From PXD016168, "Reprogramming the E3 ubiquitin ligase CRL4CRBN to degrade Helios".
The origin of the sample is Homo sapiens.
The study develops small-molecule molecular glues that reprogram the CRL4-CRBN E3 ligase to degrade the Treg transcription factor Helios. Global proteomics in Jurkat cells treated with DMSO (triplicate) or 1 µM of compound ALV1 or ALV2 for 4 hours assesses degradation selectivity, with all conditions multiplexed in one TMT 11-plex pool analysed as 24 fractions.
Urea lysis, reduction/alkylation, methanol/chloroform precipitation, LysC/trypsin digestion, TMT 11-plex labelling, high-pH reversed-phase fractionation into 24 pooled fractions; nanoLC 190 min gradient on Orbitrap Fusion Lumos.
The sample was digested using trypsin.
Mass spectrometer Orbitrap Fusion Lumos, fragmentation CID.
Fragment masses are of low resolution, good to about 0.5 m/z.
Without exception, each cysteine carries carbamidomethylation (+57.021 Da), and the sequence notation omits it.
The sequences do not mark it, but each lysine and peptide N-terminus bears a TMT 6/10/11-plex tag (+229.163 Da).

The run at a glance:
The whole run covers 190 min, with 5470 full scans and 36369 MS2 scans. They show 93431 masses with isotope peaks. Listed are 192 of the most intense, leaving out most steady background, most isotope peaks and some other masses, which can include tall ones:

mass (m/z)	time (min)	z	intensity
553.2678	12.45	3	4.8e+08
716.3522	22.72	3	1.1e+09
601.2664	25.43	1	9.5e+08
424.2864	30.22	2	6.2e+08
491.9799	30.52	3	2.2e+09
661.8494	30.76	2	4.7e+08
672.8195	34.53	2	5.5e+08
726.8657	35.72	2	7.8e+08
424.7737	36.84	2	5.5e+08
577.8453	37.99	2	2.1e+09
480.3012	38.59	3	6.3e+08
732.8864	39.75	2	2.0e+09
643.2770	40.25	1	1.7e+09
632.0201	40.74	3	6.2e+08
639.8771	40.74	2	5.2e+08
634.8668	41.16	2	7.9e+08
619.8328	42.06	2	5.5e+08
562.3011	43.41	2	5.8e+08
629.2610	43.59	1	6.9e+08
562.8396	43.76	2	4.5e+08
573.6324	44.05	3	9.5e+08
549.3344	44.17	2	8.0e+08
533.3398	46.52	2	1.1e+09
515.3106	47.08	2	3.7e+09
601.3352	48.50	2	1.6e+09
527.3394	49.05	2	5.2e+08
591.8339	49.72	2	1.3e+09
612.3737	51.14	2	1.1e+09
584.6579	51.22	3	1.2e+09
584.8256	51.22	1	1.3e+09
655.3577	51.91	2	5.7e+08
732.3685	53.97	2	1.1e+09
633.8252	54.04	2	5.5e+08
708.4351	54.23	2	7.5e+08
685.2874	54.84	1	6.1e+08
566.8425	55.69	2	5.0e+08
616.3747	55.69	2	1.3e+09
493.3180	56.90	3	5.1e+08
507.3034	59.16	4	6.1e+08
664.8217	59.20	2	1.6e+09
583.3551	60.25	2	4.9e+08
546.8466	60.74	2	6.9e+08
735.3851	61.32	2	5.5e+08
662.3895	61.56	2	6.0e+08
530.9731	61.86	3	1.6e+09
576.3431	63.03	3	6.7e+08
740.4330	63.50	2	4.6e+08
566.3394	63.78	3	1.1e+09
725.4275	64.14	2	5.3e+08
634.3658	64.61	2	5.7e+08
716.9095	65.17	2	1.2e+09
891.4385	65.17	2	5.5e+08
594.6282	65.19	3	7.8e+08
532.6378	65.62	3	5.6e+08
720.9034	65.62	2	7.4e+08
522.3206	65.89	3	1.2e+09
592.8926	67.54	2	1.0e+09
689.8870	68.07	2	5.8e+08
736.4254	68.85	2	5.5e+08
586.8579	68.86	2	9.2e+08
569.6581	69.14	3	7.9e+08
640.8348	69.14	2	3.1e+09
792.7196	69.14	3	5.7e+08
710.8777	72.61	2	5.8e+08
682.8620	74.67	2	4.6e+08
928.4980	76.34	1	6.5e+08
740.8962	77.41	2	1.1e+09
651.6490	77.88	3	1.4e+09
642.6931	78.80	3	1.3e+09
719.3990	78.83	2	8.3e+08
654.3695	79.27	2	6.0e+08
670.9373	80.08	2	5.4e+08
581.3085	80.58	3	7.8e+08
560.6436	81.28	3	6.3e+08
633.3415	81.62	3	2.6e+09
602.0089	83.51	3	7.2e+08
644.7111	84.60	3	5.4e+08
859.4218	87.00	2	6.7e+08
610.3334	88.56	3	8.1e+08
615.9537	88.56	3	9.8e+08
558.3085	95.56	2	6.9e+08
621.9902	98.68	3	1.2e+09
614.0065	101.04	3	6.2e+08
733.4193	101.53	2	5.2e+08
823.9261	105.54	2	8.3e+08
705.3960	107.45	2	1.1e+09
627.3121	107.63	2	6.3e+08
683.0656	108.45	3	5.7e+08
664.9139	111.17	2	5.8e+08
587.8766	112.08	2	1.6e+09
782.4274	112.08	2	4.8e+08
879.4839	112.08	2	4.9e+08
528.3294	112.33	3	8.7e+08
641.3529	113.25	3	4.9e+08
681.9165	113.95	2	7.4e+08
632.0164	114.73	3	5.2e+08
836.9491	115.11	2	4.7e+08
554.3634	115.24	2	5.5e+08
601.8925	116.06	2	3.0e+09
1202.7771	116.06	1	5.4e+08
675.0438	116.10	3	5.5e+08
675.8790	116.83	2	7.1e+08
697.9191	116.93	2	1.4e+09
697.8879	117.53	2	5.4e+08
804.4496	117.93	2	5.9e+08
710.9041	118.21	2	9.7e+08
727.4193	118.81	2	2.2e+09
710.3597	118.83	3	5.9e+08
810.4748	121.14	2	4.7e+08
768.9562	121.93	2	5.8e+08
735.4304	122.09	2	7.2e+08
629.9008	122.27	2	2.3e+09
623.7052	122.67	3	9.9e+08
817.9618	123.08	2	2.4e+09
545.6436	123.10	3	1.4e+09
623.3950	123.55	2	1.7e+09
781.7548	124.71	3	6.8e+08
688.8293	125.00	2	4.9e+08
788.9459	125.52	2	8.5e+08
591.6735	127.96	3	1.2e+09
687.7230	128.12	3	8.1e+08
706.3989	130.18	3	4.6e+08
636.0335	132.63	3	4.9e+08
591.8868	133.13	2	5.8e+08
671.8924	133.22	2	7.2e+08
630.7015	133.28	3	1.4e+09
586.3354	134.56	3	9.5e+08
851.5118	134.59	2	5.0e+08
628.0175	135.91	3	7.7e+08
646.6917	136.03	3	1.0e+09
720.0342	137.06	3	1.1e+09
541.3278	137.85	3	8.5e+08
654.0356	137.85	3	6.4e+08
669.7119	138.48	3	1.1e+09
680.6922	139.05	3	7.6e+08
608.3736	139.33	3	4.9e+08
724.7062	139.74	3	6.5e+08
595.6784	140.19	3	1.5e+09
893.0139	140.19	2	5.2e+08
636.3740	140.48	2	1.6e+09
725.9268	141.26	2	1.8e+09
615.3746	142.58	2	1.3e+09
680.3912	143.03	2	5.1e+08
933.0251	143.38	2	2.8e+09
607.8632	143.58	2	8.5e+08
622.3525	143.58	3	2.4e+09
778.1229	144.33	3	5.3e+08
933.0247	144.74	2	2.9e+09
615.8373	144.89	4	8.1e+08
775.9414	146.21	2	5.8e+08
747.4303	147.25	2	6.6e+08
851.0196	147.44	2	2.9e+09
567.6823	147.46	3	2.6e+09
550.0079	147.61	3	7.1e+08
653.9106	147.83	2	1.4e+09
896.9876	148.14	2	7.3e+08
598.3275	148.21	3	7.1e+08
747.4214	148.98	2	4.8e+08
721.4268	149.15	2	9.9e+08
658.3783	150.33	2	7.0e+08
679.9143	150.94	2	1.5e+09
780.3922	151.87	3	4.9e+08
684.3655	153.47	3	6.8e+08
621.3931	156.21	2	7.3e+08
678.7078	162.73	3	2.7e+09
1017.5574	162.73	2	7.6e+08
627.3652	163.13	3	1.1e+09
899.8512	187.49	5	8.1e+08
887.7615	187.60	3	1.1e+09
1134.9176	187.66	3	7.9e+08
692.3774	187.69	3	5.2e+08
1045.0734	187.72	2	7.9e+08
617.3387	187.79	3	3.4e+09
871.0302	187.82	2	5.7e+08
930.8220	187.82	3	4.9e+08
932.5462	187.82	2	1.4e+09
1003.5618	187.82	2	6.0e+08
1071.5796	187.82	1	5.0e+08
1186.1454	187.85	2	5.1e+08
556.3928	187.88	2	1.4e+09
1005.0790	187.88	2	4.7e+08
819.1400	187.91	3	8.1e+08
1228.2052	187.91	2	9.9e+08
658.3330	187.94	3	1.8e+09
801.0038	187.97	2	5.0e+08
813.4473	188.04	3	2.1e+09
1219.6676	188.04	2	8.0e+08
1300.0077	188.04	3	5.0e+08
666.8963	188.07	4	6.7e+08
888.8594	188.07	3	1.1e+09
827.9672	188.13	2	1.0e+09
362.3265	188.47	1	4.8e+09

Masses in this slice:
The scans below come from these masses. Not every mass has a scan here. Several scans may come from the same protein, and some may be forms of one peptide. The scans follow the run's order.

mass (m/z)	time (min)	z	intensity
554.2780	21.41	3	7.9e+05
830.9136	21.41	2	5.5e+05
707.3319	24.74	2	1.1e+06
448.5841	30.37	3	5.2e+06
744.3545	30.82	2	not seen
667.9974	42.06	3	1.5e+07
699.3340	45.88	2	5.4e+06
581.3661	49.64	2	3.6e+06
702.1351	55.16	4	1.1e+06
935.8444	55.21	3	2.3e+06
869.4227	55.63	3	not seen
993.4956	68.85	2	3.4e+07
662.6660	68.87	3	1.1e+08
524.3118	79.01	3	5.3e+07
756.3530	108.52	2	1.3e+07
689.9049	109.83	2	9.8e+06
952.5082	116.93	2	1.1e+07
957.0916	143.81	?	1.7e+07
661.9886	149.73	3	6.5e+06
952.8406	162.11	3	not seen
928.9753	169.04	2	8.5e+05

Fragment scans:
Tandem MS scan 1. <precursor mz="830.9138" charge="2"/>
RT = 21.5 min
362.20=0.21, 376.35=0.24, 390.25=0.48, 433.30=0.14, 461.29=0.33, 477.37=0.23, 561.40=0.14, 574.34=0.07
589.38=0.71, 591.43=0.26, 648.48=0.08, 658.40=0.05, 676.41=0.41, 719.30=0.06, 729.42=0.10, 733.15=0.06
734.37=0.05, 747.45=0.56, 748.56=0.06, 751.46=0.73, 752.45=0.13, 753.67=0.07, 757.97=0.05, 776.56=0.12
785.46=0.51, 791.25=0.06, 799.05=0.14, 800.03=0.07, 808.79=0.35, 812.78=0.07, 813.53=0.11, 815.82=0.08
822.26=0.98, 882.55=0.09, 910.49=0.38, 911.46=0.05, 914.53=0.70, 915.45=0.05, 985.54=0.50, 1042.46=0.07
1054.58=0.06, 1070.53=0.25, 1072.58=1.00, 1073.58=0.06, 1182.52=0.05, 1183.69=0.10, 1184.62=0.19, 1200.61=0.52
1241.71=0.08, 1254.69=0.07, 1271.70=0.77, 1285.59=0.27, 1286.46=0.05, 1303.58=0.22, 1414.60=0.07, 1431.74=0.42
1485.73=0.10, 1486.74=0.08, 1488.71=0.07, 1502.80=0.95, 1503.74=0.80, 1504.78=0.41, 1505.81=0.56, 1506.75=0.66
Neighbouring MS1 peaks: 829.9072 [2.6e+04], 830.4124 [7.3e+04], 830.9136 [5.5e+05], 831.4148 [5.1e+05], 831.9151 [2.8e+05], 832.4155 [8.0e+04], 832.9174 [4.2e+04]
Peptide call: CAQSAYCNTK, probability 99%
Source protein: Myotubularin-related protein 9 (MTMR9, Q96QG7)
Labelled peaks:
y1 376.35
y2 477.37
y3 591.43
y4 751.46
y5 914.53
y6 985.54
y7 1072.58
y8 1200.61
y9 1271.70
b1 390.25
b2 461.29
b3 589.38
b4 676.41
b5 747.45
b6 910.49
b7 1070.53
b8 1184.62
b9 1285.59
y3-NH3 574.34
y7-H2O 1054.58
y8-H2O 1182.52
y8-NH3 1183.69
y9-NH3 1254.69
b4-H2O 658.40
b5-H2O 729.42
a1 362.20
a2 433.30
a3 561.40
a4 648.48
a7 1042.46
precursor-H2O^2 822.26
b5 13C 748.56
y4 13C 752.45
b6 13C 911.46
y5 13C 915.45
y7 13C 1073.58
b9 13C 1286.46

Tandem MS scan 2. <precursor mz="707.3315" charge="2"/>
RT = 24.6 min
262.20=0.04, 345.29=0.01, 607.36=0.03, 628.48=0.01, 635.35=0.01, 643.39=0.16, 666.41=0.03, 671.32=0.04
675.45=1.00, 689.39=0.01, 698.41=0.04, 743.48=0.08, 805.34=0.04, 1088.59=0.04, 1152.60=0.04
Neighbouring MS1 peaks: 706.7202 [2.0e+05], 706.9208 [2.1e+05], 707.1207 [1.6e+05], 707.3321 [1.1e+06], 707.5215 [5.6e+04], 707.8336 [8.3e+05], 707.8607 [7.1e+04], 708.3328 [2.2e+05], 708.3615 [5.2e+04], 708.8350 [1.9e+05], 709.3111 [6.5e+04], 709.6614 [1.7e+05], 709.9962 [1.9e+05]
Peptide call: DVAIDM(ox)M(ox)DSR, probability 90%
Source protein: Syntaxin-5 (STX5, Q13190)
Labelled peaks:
y2 262.20
y5 671.32
b1 345.29
b4 628.48
b5 743.48
b8 1152.60
precursor-H2O^2 698.41

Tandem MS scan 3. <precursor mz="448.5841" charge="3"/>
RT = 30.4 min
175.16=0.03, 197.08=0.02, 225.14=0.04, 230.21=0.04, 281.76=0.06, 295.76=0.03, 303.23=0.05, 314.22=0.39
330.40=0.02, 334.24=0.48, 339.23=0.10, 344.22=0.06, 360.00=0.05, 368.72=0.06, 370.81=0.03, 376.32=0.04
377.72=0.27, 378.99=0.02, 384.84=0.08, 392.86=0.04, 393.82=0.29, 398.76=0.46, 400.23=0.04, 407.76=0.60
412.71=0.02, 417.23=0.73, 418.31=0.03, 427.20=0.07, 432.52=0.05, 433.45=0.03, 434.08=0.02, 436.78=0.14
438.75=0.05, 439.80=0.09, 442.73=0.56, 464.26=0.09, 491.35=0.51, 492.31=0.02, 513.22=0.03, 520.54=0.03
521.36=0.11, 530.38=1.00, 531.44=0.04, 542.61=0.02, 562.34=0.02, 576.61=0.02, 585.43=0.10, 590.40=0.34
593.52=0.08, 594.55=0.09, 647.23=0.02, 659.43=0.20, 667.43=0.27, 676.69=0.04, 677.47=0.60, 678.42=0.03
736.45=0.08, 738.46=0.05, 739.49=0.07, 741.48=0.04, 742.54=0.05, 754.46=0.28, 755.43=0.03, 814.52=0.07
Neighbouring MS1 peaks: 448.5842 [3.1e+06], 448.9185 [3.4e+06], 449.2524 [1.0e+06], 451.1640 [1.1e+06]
Peptide call: NFVSHLNQR, probability 99%
Source protein: E3 ubiquitin-protein ligase RNF138 (RNF138, Q8WVD3)
Labelled peaks:
y1 175.16
y2 303.23
y3 417.23
y4 530.38
y5 667.43
y5^2 334.24
y6 754.46
y6^2 377.72
b1 344.22
b2 491.35
b3 590.40
b4 677.47
b4^2 339.23
b5 814.52
b5^2 407.76
b6^2 464.26
b7^2 521.36
b8^2 585.43
y3-NH3 400.23
y6-H2O 736.45
b4-H2O 659.43
b5-H2O^2 398.76
precursor-H2O^3 442.73
b2 13C 492.31
y4 13C 531.44
b4 13C 678.42
y6 13C 755.43

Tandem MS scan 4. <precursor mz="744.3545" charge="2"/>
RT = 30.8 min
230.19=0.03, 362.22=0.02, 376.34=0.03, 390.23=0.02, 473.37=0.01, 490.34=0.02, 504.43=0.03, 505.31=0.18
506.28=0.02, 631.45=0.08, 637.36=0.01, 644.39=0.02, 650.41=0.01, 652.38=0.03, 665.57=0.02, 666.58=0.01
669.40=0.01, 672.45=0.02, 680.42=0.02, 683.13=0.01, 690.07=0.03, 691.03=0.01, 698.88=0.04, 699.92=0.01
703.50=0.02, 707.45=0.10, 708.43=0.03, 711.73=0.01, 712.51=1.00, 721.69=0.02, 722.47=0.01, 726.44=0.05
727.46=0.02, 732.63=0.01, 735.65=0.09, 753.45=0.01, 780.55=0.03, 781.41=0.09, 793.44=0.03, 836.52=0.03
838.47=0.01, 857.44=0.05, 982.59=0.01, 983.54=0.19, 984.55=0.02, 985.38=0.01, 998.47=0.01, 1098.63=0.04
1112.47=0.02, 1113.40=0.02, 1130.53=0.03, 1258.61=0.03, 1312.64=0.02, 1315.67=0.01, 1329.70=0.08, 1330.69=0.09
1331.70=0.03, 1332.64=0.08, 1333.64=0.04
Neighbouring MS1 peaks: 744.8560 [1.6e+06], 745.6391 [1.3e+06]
Peptide call: CDFEGCNK, probability 99%
Source protein: Krueppel-like factor 12 (KLF12, Q9Y4X4)
Labelled peaks:
y1 376.34
y2 490.34
y3 650.41
y4 707.45
y5 836.52
y6 983.54
y7 1098.63
b1 390.23
b2 505.31
b3 652.38
b4 781.41
b5 838.47
b6 998.47
b7 1112.47
precursor-H2O^2 735.65
b2 13C 506.28
y4 13C 708.43
y6 13C 984.55
b7 13C 1113.40

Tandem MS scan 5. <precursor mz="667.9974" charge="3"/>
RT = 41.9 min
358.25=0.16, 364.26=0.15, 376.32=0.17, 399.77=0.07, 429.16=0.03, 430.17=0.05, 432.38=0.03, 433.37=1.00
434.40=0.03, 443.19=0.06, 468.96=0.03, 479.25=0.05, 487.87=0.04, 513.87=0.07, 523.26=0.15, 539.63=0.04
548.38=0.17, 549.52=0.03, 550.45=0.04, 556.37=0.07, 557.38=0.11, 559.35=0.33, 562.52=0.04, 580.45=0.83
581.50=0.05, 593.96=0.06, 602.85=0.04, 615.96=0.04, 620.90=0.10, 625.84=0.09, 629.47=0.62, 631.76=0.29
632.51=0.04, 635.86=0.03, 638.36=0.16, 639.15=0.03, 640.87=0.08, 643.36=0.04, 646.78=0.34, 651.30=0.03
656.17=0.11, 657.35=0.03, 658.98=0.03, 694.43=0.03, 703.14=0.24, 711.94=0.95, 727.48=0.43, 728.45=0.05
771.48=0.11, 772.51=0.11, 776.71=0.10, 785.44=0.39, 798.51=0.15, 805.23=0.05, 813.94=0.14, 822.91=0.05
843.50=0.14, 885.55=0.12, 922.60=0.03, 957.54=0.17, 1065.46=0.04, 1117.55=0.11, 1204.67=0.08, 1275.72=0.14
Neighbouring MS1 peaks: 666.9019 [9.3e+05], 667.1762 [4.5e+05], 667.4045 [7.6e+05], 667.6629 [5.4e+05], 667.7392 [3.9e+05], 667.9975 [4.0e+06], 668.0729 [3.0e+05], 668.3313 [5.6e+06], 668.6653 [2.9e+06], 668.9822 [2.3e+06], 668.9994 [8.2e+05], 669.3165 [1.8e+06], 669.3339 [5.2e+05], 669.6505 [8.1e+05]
Peptide call: QPTSEANCSAM(ox)FGK, probability 99%
Source protein: Sister chromatid cohesion protein PDS5 homolog A (PDS5A, Q29RF7)
Labelled peaks:
y1 376.32
y2 433.37
y3 580.45
y4 727.48
y4^2 364.26
y5 798.51
y5^2 399.77
y6 885.55
y7^2 523.26
y9^2 615.96
y13^2 822.91
b1 358.25
b3 556.37
b4 643.36
b5 772.51
b6 843.50
b7 957.54
b7^2 479.25
b8 1117.55
b8^2 559.35
b9 1204.67
b9^2 602.85
b10 1275.72
b10^2 638.36
b11^2 711.94
b12^2 785.44
b8-H2O^2 550.45
b9-H2O^2 593.96
b10-H2O^2 629.47
b11-H2O^2 703.14
b13^2 or y13-H2O^2 813.94
y2 13C 434.40
y3 13C 581.50
y4 13C 728.45

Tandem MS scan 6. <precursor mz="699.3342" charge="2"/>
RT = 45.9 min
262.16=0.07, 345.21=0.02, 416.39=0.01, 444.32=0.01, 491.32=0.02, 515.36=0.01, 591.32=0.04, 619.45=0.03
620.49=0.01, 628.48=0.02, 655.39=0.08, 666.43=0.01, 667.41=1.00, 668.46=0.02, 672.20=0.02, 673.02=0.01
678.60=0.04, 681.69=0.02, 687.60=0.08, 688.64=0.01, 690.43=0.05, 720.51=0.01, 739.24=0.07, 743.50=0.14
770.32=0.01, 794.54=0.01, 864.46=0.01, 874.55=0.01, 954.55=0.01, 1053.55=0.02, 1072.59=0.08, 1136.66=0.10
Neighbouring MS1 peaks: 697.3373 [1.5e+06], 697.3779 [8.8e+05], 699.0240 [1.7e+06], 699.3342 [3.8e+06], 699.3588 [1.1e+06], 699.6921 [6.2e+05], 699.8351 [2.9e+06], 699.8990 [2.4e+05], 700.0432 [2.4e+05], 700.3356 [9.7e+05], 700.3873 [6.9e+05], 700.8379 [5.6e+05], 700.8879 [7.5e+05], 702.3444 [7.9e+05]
Against scan 2, this peptide measures about 15.99 Da lighter. Shared peaks include scan 2's b4, b5 and y2. Shifted by that mass: that scan's b8 to 1136.66, y5 to 655.39.
Peptide call: DVAIDMM(ox)DSR, probability 80%; DVAIDM(ox)MDSR, probability 20%
Source protein: Syntaxin-5 (STX5, Q13190)
Labelled peaks for the leading candidate:
y2 262.16
y5 655.39
b4 628.48
b5 743.50
b6 874.55
b8 1136.66
a2 416.39
precursor-H2O^2 690.43

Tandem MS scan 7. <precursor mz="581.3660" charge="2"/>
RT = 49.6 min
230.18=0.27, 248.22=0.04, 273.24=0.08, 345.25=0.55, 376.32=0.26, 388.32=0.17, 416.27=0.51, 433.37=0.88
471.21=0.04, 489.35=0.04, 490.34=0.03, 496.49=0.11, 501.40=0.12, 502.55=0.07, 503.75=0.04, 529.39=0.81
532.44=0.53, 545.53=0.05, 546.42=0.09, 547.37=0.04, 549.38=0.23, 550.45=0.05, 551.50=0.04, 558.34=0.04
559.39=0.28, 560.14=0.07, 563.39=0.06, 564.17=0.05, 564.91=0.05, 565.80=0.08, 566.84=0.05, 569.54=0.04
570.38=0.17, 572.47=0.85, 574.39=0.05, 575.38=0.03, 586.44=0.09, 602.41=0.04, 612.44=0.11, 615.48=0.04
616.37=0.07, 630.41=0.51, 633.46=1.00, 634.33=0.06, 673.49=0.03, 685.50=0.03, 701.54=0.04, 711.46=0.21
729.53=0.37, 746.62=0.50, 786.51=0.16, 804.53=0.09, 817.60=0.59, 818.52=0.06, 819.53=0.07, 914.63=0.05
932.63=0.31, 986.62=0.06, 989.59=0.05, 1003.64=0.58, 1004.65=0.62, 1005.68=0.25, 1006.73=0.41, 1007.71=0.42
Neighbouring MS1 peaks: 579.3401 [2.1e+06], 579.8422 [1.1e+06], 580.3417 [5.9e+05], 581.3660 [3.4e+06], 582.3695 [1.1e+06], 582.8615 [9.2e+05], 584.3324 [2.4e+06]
Peptide call: DALTVGK, probability 99%
Source protein: Phosphatidylinositol 4,5-bisphosphate 3-kinase catalytic subunit gamma isoform (PIK3CG, P48736)
Labelled peaks:
y1 376.32
y2 433.37
y3 532.44
y4 633.46
y5 746.62
y6 817.60
b1 345.25
b2 416.27
b3 529.39
b4 630.41
b5 729.53
b6 786.51
y4-H2O 615.48
y4-NH3 616.37
b4-H2O 612.44
b5-H2O 711.46
a2 388.32
a3 501.40
a4 602.41
a5 701.54
precursor-H2O^2 572.47
y4 13C 634.33
y6 13C 818.52

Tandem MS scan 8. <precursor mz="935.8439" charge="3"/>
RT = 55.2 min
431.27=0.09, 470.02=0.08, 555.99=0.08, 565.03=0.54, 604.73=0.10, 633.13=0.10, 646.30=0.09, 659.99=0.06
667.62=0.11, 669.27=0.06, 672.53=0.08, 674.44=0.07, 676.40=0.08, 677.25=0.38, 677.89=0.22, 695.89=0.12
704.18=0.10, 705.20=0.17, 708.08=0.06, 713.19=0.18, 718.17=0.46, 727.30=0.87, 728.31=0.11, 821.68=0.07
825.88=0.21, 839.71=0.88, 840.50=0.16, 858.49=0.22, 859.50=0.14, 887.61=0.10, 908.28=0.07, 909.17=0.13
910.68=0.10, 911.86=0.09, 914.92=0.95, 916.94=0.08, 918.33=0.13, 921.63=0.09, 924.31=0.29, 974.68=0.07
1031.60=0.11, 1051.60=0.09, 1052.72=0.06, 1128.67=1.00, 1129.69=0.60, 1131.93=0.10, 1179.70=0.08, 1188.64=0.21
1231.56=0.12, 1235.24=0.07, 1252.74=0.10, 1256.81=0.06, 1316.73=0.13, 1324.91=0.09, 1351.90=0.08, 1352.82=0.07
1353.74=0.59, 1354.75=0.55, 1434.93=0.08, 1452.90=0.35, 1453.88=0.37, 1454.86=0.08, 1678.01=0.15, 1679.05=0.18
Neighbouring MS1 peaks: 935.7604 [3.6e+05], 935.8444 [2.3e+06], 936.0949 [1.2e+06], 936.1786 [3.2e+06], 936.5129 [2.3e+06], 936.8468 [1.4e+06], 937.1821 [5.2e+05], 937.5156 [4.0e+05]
Peptide call: QRPTLLPATGSTPQPGSSQQIQQR, probability 99%
Source protein: Apoptosis-stimulating of p53 protein 1 (PPP1R13B, Q96KQ4)
Labelled peaks:
y3 431.27
y5 672.53
y7 887.61
y8 974.68
y9 1031.60
y10 1128.67
y10^2 565.03
y11 1256.81
y12 1353.74
y12^2 677.25
b6^2 470.02
b9^2 604.73
b10^2 633.13
b11 1351.90
b11^2 676.40
b12 1452.90
b12^2 727.30
b14 1678.01
b14^2 839.71
b20^2 1131.93
b21^2 1188.64
b6-NH3 921.63
b12-H2O 1434.93
b12-H2O^2 718.17
a6 910.68
y10 13C 1129.69
b11 13C 1352.82
y12 13C 1354.75
b12 13C 1453.88
b14 13C 1679.05

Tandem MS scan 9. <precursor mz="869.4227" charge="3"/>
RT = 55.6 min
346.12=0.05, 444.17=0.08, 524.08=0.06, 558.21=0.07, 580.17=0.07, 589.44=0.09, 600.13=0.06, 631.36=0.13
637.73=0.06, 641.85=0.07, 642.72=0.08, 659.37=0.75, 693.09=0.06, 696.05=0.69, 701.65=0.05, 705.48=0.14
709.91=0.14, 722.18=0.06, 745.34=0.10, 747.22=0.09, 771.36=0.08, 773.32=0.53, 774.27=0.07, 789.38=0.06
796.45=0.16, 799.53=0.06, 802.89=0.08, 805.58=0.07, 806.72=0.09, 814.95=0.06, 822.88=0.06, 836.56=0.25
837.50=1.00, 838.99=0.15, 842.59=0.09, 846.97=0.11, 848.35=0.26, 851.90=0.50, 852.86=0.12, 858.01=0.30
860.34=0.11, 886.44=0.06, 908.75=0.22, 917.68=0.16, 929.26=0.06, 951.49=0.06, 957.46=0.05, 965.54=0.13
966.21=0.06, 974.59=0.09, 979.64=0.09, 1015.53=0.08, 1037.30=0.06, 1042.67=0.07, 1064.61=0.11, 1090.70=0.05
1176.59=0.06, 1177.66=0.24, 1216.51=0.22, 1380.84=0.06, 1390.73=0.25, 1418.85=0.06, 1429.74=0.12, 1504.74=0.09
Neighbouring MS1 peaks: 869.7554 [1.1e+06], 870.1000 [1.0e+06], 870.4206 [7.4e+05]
Peptide call: STGTETGSNINVNSELNPS(fo)TGNR, probability 45%; STGTETGSNINVNSELNPST(fo)GNR, probability 40%
Source protein: Sister chromatid cohesion protein PDS5 homolog A (PDS5A, Q29RF7)
Labelled peaks for the leading candidate:
y3 346.12
y6 659.37
y7 773.32
y8 886.44
y9 1015.53
y13 1429.74
y18^2 951.49
b5 705.48
b9 1064.61
b10 1177.66
b10^2 589.44
b12 1390.73
b12^2 696.05
b13 1504.74
b14^2 796.45
b16^2 917.68
b17^2 974.59
b15-H2O^2 851.90
b16-H2O^2 908.75
b17-H2O^2 965.54
y11 or b22^2 1216.51
y7 13C 774.27

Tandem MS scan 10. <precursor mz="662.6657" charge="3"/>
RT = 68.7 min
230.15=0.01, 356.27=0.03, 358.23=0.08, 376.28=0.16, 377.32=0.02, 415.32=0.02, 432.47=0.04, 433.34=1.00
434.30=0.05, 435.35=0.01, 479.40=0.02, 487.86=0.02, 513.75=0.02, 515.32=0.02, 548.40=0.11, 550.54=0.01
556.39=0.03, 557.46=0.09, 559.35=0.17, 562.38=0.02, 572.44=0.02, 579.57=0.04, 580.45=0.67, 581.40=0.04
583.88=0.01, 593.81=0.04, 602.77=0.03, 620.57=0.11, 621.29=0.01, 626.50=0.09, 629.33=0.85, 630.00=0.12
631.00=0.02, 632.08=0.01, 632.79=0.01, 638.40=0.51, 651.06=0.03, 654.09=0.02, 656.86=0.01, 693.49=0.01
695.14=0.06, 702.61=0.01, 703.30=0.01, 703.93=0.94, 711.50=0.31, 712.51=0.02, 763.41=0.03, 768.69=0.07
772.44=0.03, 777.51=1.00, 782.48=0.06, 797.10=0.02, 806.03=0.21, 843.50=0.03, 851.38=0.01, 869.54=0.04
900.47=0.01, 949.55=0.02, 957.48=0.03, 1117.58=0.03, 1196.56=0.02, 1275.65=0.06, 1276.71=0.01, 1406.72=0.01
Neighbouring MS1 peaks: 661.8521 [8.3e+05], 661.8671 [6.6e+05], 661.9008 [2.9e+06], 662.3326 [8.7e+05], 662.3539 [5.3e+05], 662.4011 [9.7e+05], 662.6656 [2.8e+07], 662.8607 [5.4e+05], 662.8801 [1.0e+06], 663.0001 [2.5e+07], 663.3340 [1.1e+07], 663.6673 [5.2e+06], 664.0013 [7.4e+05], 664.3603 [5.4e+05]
Relative to scan 5, the neutral mass is about 16.00 Da lighter. Recurring here: scan 5's b8, b8^2, b9^2, b10, b10^2, y1, y2 and y3. Moved by the same mass, divided by the ion's charge: scan 5's b11^2 to 703.93, b12^2 to 777.51, y4 to 711.50, y4^2 to 356.27, y5 to 782.48.
Peptide call: QPTSEANCSAMFGK, probability 99%
Source protein: Sister chromatid cohesion protein PDS5 homolog A (PDS5A, Q29RF7)
Labelled peaks:
y1 376.28
y2 433.34
y3 580.45
y4 711.50
y4^2 356.27
y5 782.48
y6 869.54
y8^2 572.44
b1 358.23
b3 556.39
b5 772.44
b6 843.50
b7 957.48
b8 1117.58
b8^2 559.35
b9^2 602.77
b10 1275.65
b10^2 638.40
b11 1406.72
b11^2 703.93
b12^2 777.51
y3-H2O 562.38
y9-H2O 1196.56
b4-NH3 626.50
b9-H2O^2 593.81
b10-H2O^2 629.33
b13-H2O^2 797.10
b13^2 or y13-H2O^2 806.03
y1 13C 377.32
y2 13C 434.30
y3 13C 581.40
y4 13C 712.51
b10 13C 1276.71

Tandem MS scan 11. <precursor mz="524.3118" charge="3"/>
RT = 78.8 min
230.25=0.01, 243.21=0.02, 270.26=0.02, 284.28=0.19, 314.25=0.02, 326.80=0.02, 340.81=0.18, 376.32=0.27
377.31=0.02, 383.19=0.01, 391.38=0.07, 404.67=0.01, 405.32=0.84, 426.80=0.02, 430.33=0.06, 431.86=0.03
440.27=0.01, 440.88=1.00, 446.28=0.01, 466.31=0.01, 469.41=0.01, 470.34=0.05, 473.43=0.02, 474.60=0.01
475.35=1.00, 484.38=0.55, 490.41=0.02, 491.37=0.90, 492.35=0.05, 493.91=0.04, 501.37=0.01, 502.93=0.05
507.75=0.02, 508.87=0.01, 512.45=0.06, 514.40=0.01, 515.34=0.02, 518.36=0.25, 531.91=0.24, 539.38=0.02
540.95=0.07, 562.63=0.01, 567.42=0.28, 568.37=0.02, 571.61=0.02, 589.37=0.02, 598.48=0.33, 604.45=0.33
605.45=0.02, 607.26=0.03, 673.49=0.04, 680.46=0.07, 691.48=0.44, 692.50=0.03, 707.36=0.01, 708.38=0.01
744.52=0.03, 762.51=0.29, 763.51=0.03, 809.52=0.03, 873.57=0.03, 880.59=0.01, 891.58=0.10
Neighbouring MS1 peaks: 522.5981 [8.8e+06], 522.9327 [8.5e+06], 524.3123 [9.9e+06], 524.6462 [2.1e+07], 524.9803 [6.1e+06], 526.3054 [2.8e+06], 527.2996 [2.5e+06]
Peptide call: SLHLEASLDK, probability 99%
Source protein: Beta-arrestin-2 (ARRB2, P32121)
Labelled peaks:
y1 376.32
y2 491.37
y3 604.45
y4 691.48
y5 762.51
y6 891.58
y7^2 502.93
y8^2 571.61
b2 430.33
b3 567.42
b3^2 284.28
b4 680.46
b4^2 340.81
b5 809.52
b5^2 405.32
b6 880.59
b6^2 440.88
b7^2 484.38
b8^2 540.95
b9^2 598.48
y4-H2O 673.49
y5-H2O 744.52
y6-H2O 873.57
b6-H2O^2 431.86
b7-H2O^2 475.35
b8-H2O^2 531.91
precursor-H2O^3 518.36
y1 13C 377.31
y2 13C 492.35
b3 13C 568.37
y3 13C 605.45
y4 13C 692.50
y5 13C 763.51

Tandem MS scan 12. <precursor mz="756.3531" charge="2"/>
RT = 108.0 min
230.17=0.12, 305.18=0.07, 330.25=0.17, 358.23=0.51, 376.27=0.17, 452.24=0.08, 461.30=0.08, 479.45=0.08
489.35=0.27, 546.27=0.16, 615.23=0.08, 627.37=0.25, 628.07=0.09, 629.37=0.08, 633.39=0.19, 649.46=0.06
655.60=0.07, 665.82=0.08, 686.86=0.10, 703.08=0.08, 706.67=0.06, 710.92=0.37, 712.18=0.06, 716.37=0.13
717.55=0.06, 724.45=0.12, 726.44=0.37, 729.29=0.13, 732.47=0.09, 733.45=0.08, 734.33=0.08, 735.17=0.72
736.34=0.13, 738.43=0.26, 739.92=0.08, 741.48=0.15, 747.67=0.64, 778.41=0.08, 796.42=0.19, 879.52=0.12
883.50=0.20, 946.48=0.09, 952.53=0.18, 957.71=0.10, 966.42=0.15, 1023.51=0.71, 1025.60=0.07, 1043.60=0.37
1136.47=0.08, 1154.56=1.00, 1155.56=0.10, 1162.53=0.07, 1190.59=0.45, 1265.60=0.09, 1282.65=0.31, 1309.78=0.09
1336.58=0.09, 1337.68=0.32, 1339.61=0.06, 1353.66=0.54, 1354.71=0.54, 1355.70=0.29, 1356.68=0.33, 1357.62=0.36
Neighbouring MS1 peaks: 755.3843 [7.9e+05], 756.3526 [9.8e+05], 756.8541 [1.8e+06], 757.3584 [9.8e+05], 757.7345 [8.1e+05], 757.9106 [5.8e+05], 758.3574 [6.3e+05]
Peptide call: QMGSYSCFFR, probability 99%
Source protein: Embigin (EMB, Q6PCB8)
Labelled peaks:
y4 629.37
y5 716.37
y6 879.52
y7 966.42
y8 1023.51
y9 1154.56
b1 358.23
b2 489.35
b3 546.27
b4 633.39
b5 796.42
b6 883.50
b7 1043.60
b8 1190.59
b9 1337.68
y2-NH3 305.18
y3-NH3 452.24
y9-H2O 1136.47
b5-H2O 778.41
b7-H2O 1025.60
a1 330.25
a2 461.30
a8 1162.53
precursor-H2O^2 747.67
y5 13C 717.55
y9 13C 1155.56

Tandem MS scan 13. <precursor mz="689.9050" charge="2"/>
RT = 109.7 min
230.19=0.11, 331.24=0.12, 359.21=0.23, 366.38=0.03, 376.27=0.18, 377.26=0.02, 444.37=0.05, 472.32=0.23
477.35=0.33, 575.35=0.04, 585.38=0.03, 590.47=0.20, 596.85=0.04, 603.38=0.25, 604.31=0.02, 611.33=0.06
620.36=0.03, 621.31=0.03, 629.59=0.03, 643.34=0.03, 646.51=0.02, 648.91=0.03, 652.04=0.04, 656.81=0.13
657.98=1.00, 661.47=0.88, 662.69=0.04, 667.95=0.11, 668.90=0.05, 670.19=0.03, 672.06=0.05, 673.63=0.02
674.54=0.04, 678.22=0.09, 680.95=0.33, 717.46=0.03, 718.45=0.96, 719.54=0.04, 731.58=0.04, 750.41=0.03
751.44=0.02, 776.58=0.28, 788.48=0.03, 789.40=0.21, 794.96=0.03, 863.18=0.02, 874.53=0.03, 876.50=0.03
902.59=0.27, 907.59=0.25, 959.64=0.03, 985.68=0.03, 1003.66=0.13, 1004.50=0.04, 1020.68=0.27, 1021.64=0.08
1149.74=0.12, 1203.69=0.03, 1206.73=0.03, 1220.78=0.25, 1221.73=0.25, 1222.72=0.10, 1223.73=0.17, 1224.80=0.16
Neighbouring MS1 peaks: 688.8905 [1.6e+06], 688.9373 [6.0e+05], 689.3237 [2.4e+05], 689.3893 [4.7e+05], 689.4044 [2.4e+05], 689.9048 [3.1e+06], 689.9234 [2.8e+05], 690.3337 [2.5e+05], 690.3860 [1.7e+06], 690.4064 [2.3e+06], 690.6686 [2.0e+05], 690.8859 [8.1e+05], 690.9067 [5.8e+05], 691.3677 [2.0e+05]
Peptide call: ELMDAITK, probability 99%
Source protein: Ubiquitin carboxyl-terminal hydrolase 38 (USP38, Q8NB14)
Labelled peaks:
y1 376.27
y2 477.35
y3 590.47
y4 661.47
y5 776.58
y6 907.59
y7 1020.68
b1 359.21
b2 472.32
b3 603.38
b4 718.45
b5 789.40
b6 902.59
b3-H2O 585.38
b7-H2O 985.68
a1 331.24
a2 444.37
a3 575.35
a6 874.53
b7 or y7-NH3 1003.66
precursor-H2O^2 680.95
y1 13C 377.26
b3 13C 604.31
b4 13C 719.54
y7 13C 1021.64

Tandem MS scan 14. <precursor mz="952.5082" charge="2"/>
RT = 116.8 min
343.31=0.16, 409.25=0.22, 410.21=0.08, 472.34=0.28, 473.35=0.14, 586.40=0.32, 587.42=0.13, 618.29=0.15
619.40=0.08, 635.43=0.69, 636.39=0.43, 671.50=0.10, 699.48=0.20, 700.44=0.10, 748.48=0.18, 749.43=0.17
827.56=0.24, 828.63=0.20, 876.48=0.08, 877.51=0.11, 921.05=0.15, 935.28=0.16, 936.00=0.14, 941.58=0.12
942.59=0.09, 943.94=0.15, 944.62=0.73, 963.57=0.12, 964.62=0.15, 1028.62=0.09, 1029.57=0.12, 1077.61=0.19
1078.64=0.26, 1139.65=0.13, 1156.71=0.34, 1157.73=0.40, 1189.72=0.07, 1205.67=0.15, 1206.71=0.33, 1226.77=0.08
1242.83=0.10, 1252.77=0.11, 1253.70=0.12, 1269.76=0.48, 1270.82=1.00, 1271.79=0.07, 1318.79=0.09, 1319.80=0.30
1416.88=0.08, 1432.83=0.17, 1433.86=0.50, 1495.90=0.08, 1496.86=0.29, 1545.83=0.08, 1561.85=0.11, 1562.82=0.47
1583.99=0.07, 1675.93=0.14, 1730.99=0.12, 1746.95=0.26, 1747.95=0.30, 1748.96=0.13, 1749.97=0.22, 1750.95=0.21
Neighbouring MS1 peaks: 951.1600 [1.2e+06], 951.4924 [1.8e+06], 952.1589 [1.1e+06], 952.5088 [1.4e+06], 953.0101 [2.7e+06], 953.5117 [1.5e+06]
Peptide call: LENLQNSQLPESFR, probability 99%
Source protein: Phosphatidylinositol 4,5-bisphosphate 3-kinase catalytic subunit gamma isoform (PIK3CG, P48736)
Labelled peaks:
y3 409.25
y5 635.43
y6 748.48
y7 876.48
y8 963.57
y9 1077.61
y10 1205.67
y11 1318.79
y12 1432.83
y13 1561.85
b1 343.31
b2 472.34
b3 586.40
b4 699.48
b5 827.56
b6 941.58
b7 1028.62
b8 1156.71
b9 1269.76
b11 1495.90
y5-NH3 618.29
b8-NH3 1139.65
b9-NH3 1252.77
a4 671.50
y3 13C 410.21
b3 13C 587.42
b4 13C 700.44
b6 13C 942.59

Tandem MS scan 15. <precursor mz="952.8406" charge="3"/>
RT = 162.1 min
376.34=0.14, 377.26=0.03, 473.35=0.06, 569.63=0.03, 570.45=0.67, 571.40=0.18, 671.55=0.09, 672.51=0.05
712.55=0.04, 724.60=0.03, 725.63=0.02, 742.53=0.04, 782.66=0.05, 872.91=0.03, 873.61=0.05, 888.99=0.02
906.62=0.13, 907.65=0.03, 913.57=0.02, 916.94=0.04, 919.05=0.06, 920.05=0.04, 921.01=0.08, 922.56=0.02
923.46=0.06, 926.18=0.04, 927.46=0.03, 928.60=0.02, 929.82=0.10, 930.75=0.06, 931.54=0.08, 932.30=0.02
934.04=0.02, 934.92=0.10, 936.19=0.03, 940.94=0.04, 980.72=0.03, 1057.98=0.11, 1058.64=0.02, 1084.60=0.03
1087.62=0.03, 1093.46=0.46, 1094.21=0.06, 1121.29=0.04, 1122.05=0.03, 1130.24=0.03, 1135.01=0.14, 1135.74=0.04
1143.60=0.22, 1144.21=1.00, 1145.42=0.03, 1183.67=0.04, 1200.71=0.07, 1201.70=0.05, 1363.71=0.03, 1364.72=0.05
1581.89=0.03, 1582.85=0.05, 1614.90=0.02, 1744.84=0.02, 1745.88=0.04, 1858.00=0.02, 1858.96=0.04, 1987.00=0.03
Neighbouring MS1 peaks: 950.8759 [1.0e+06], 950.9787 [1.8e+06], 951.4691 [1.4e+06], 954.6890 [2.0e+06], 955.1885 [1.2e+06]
Peptide call: GPQTVNSSSIYSMYLQQATPPK at M+1, probability 99%
Source protein: Apoptosis-stimulating of p53 protein 1 (PPP1R13B, Q96KQ4)
Labelled peaks:
y1 376.34
y2 473.35
y3 570.45
y4 671.55
y5 742.53
b5 712.55
b7 913.57
b9 1087.62
b10 1200.71
b11 1363.71
b13 1581.89
b14 1744.84
b14^2 872.91
b15 1858.00
b15^2 929.82
b17^2 1057.98
b18^2 1093.46
b19^2 1143.60
y5-H2O 724.60
y7-H2O 980.72
b19-H2O^2 or b19-NH3^2 1135.01
y1 13C 377.26
y3 13C 571.40
y4 13C 672.51
b10 13C 1201.70

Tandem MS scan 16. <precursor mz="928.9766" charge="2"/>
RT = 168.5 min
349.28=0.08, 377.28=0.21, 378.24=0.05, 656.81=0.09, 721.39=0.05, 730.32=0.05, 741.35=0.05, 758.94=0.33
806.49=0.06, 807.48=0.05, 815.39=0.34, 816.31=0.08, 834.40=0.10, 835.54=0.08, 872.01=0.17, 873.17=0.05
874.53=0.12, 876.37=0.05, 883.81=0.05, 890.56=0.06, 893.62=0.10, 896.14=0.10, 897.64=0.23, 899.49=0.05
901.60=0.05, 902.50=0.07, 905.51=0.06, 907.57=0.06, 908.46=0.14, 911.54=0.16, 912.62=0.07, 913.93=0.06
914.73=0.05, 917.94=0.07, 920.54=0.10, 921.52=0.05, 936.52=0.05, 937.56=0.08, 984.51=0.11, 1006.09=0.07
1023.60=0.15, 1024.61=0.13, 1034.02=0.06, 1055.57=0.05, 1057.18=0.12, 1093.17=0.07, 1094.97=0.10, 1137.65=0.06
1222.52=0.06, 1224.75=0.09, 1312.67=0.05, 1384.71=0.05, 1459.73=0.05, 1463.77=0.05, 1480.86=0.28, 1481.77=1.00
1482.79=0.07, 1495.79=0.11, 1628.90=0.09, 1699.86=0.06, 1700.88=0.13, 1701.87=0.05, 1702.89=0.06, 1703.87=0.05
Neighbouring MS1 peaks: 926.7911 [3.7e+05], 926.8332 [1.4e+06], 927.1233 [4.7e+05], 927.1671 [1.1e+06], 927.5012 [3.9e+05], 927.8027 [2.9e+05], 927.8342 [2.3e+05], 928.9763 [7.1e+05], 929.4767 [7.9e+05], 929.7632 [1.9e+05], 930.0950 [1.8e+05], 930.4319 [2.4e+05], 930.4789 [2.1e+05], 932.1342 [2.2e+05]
Peptide call: FPCSISPFSIESTR, probability 90%
Source protein: Krueppel-like factor 12 (KLF12, Q9Y4X4)
Labelled peaks:
y8 936.52
y9 1023.60
y13 1480.86
b1 377.28
b4 721.39
b5 834.40
y13-NH3 1463.77
a1 349.28
a5 806.49
a6 893.62
a8 1137.65
a9 1224.75
b1 13C 378.24

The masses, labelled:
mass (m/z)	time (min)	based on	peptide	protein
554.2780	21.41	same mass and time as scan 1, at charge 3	CAQSAYCNTK	MTMR9
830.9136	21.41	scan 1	CAQSAYCNTK	MTMR9
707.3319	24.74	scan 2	DVAIDM(ox)M(ox)DSR	STX5
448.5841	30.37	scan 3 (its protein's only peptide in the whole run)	NFVSHLNQR	RNF138 (rests on one peptide)
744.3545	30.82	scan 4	CDFEGCNK	KLF12
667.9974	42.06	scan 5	QPTSEANCSAM(ox)FGK	PDS5A
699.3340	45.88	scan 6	DVAIDMM(ox)DSR (site uncertain)	STX5
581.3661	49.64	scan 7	DALTVGK	PIK3CG
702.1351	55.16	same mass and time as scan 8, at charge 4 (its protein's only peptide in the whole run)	QRPTLLPATGSTPQPGSSQQIQQR	PPP1R13B (rests on one peptide)
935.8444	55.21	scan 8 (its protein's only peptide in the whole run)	QRPTLLPATGSTPQPGSSQQIQQR	PPP1R13B (rests on one peptide)
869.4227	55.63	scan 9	STGTETGSNINVNSELNPS(fo)TGNR (site uncertain)	PDS5A
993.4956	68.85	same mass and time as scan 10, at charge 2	QPTSEANCSAMFGK	PDS5A
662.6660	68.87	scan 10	QPTSEANCSAMFGK	PDS5A
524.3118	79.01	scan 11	SLHLEASLDK	ARRB2
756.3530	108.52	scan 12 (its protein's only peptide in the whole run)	QMGSYSCFFR	EMB (rests on one peptide)
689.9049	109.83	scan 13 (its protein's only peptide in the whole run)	ELMDAITK	USP38 (rests on one peptide)
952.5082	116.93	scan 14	LENLQNSQLPESFR	PIK3CG
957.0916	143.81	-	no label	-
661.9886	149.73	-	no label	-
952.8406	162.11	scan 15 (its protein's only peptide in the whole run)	GPQTVNSSSIYSMYLQQATPPK at M+1	PPP1R13B (rests on one peptide)
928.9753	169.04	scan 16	FPCSISPFSIESTR	KLF12

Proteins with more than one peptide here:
- Scans 4 and 16: 2 peptides of Krueppel-like factor 12 (KLF12, Q9Y4X4). These scans cover residues 288-301 and 319-326 of its 402 residues.
- Scans 5, 9 and 10: 2 peptides of Sister chromatid cohesion protein PDS5 homolog A (PDS5A, Q29RF7). These scans cover residues 525-538 and 1159-1181 of its 1337 residues.
- Scans 7 and 14: 2 peptides of Phosphatidylinositol 4,5-bisphosphate 3-kinase catalytic subunit gamma isoform (PIK3CG, P48736). These scans cover residues 771-784 and 1053-1059 of its 1102 residues.
- Scans 8 and 15: 2 peptides of Apoptosis-stimulating of p53 protein 1 (PPP1R13B, Q96KQ4). These scans cover residues 498-521 and 570-591 of its 1090 residues.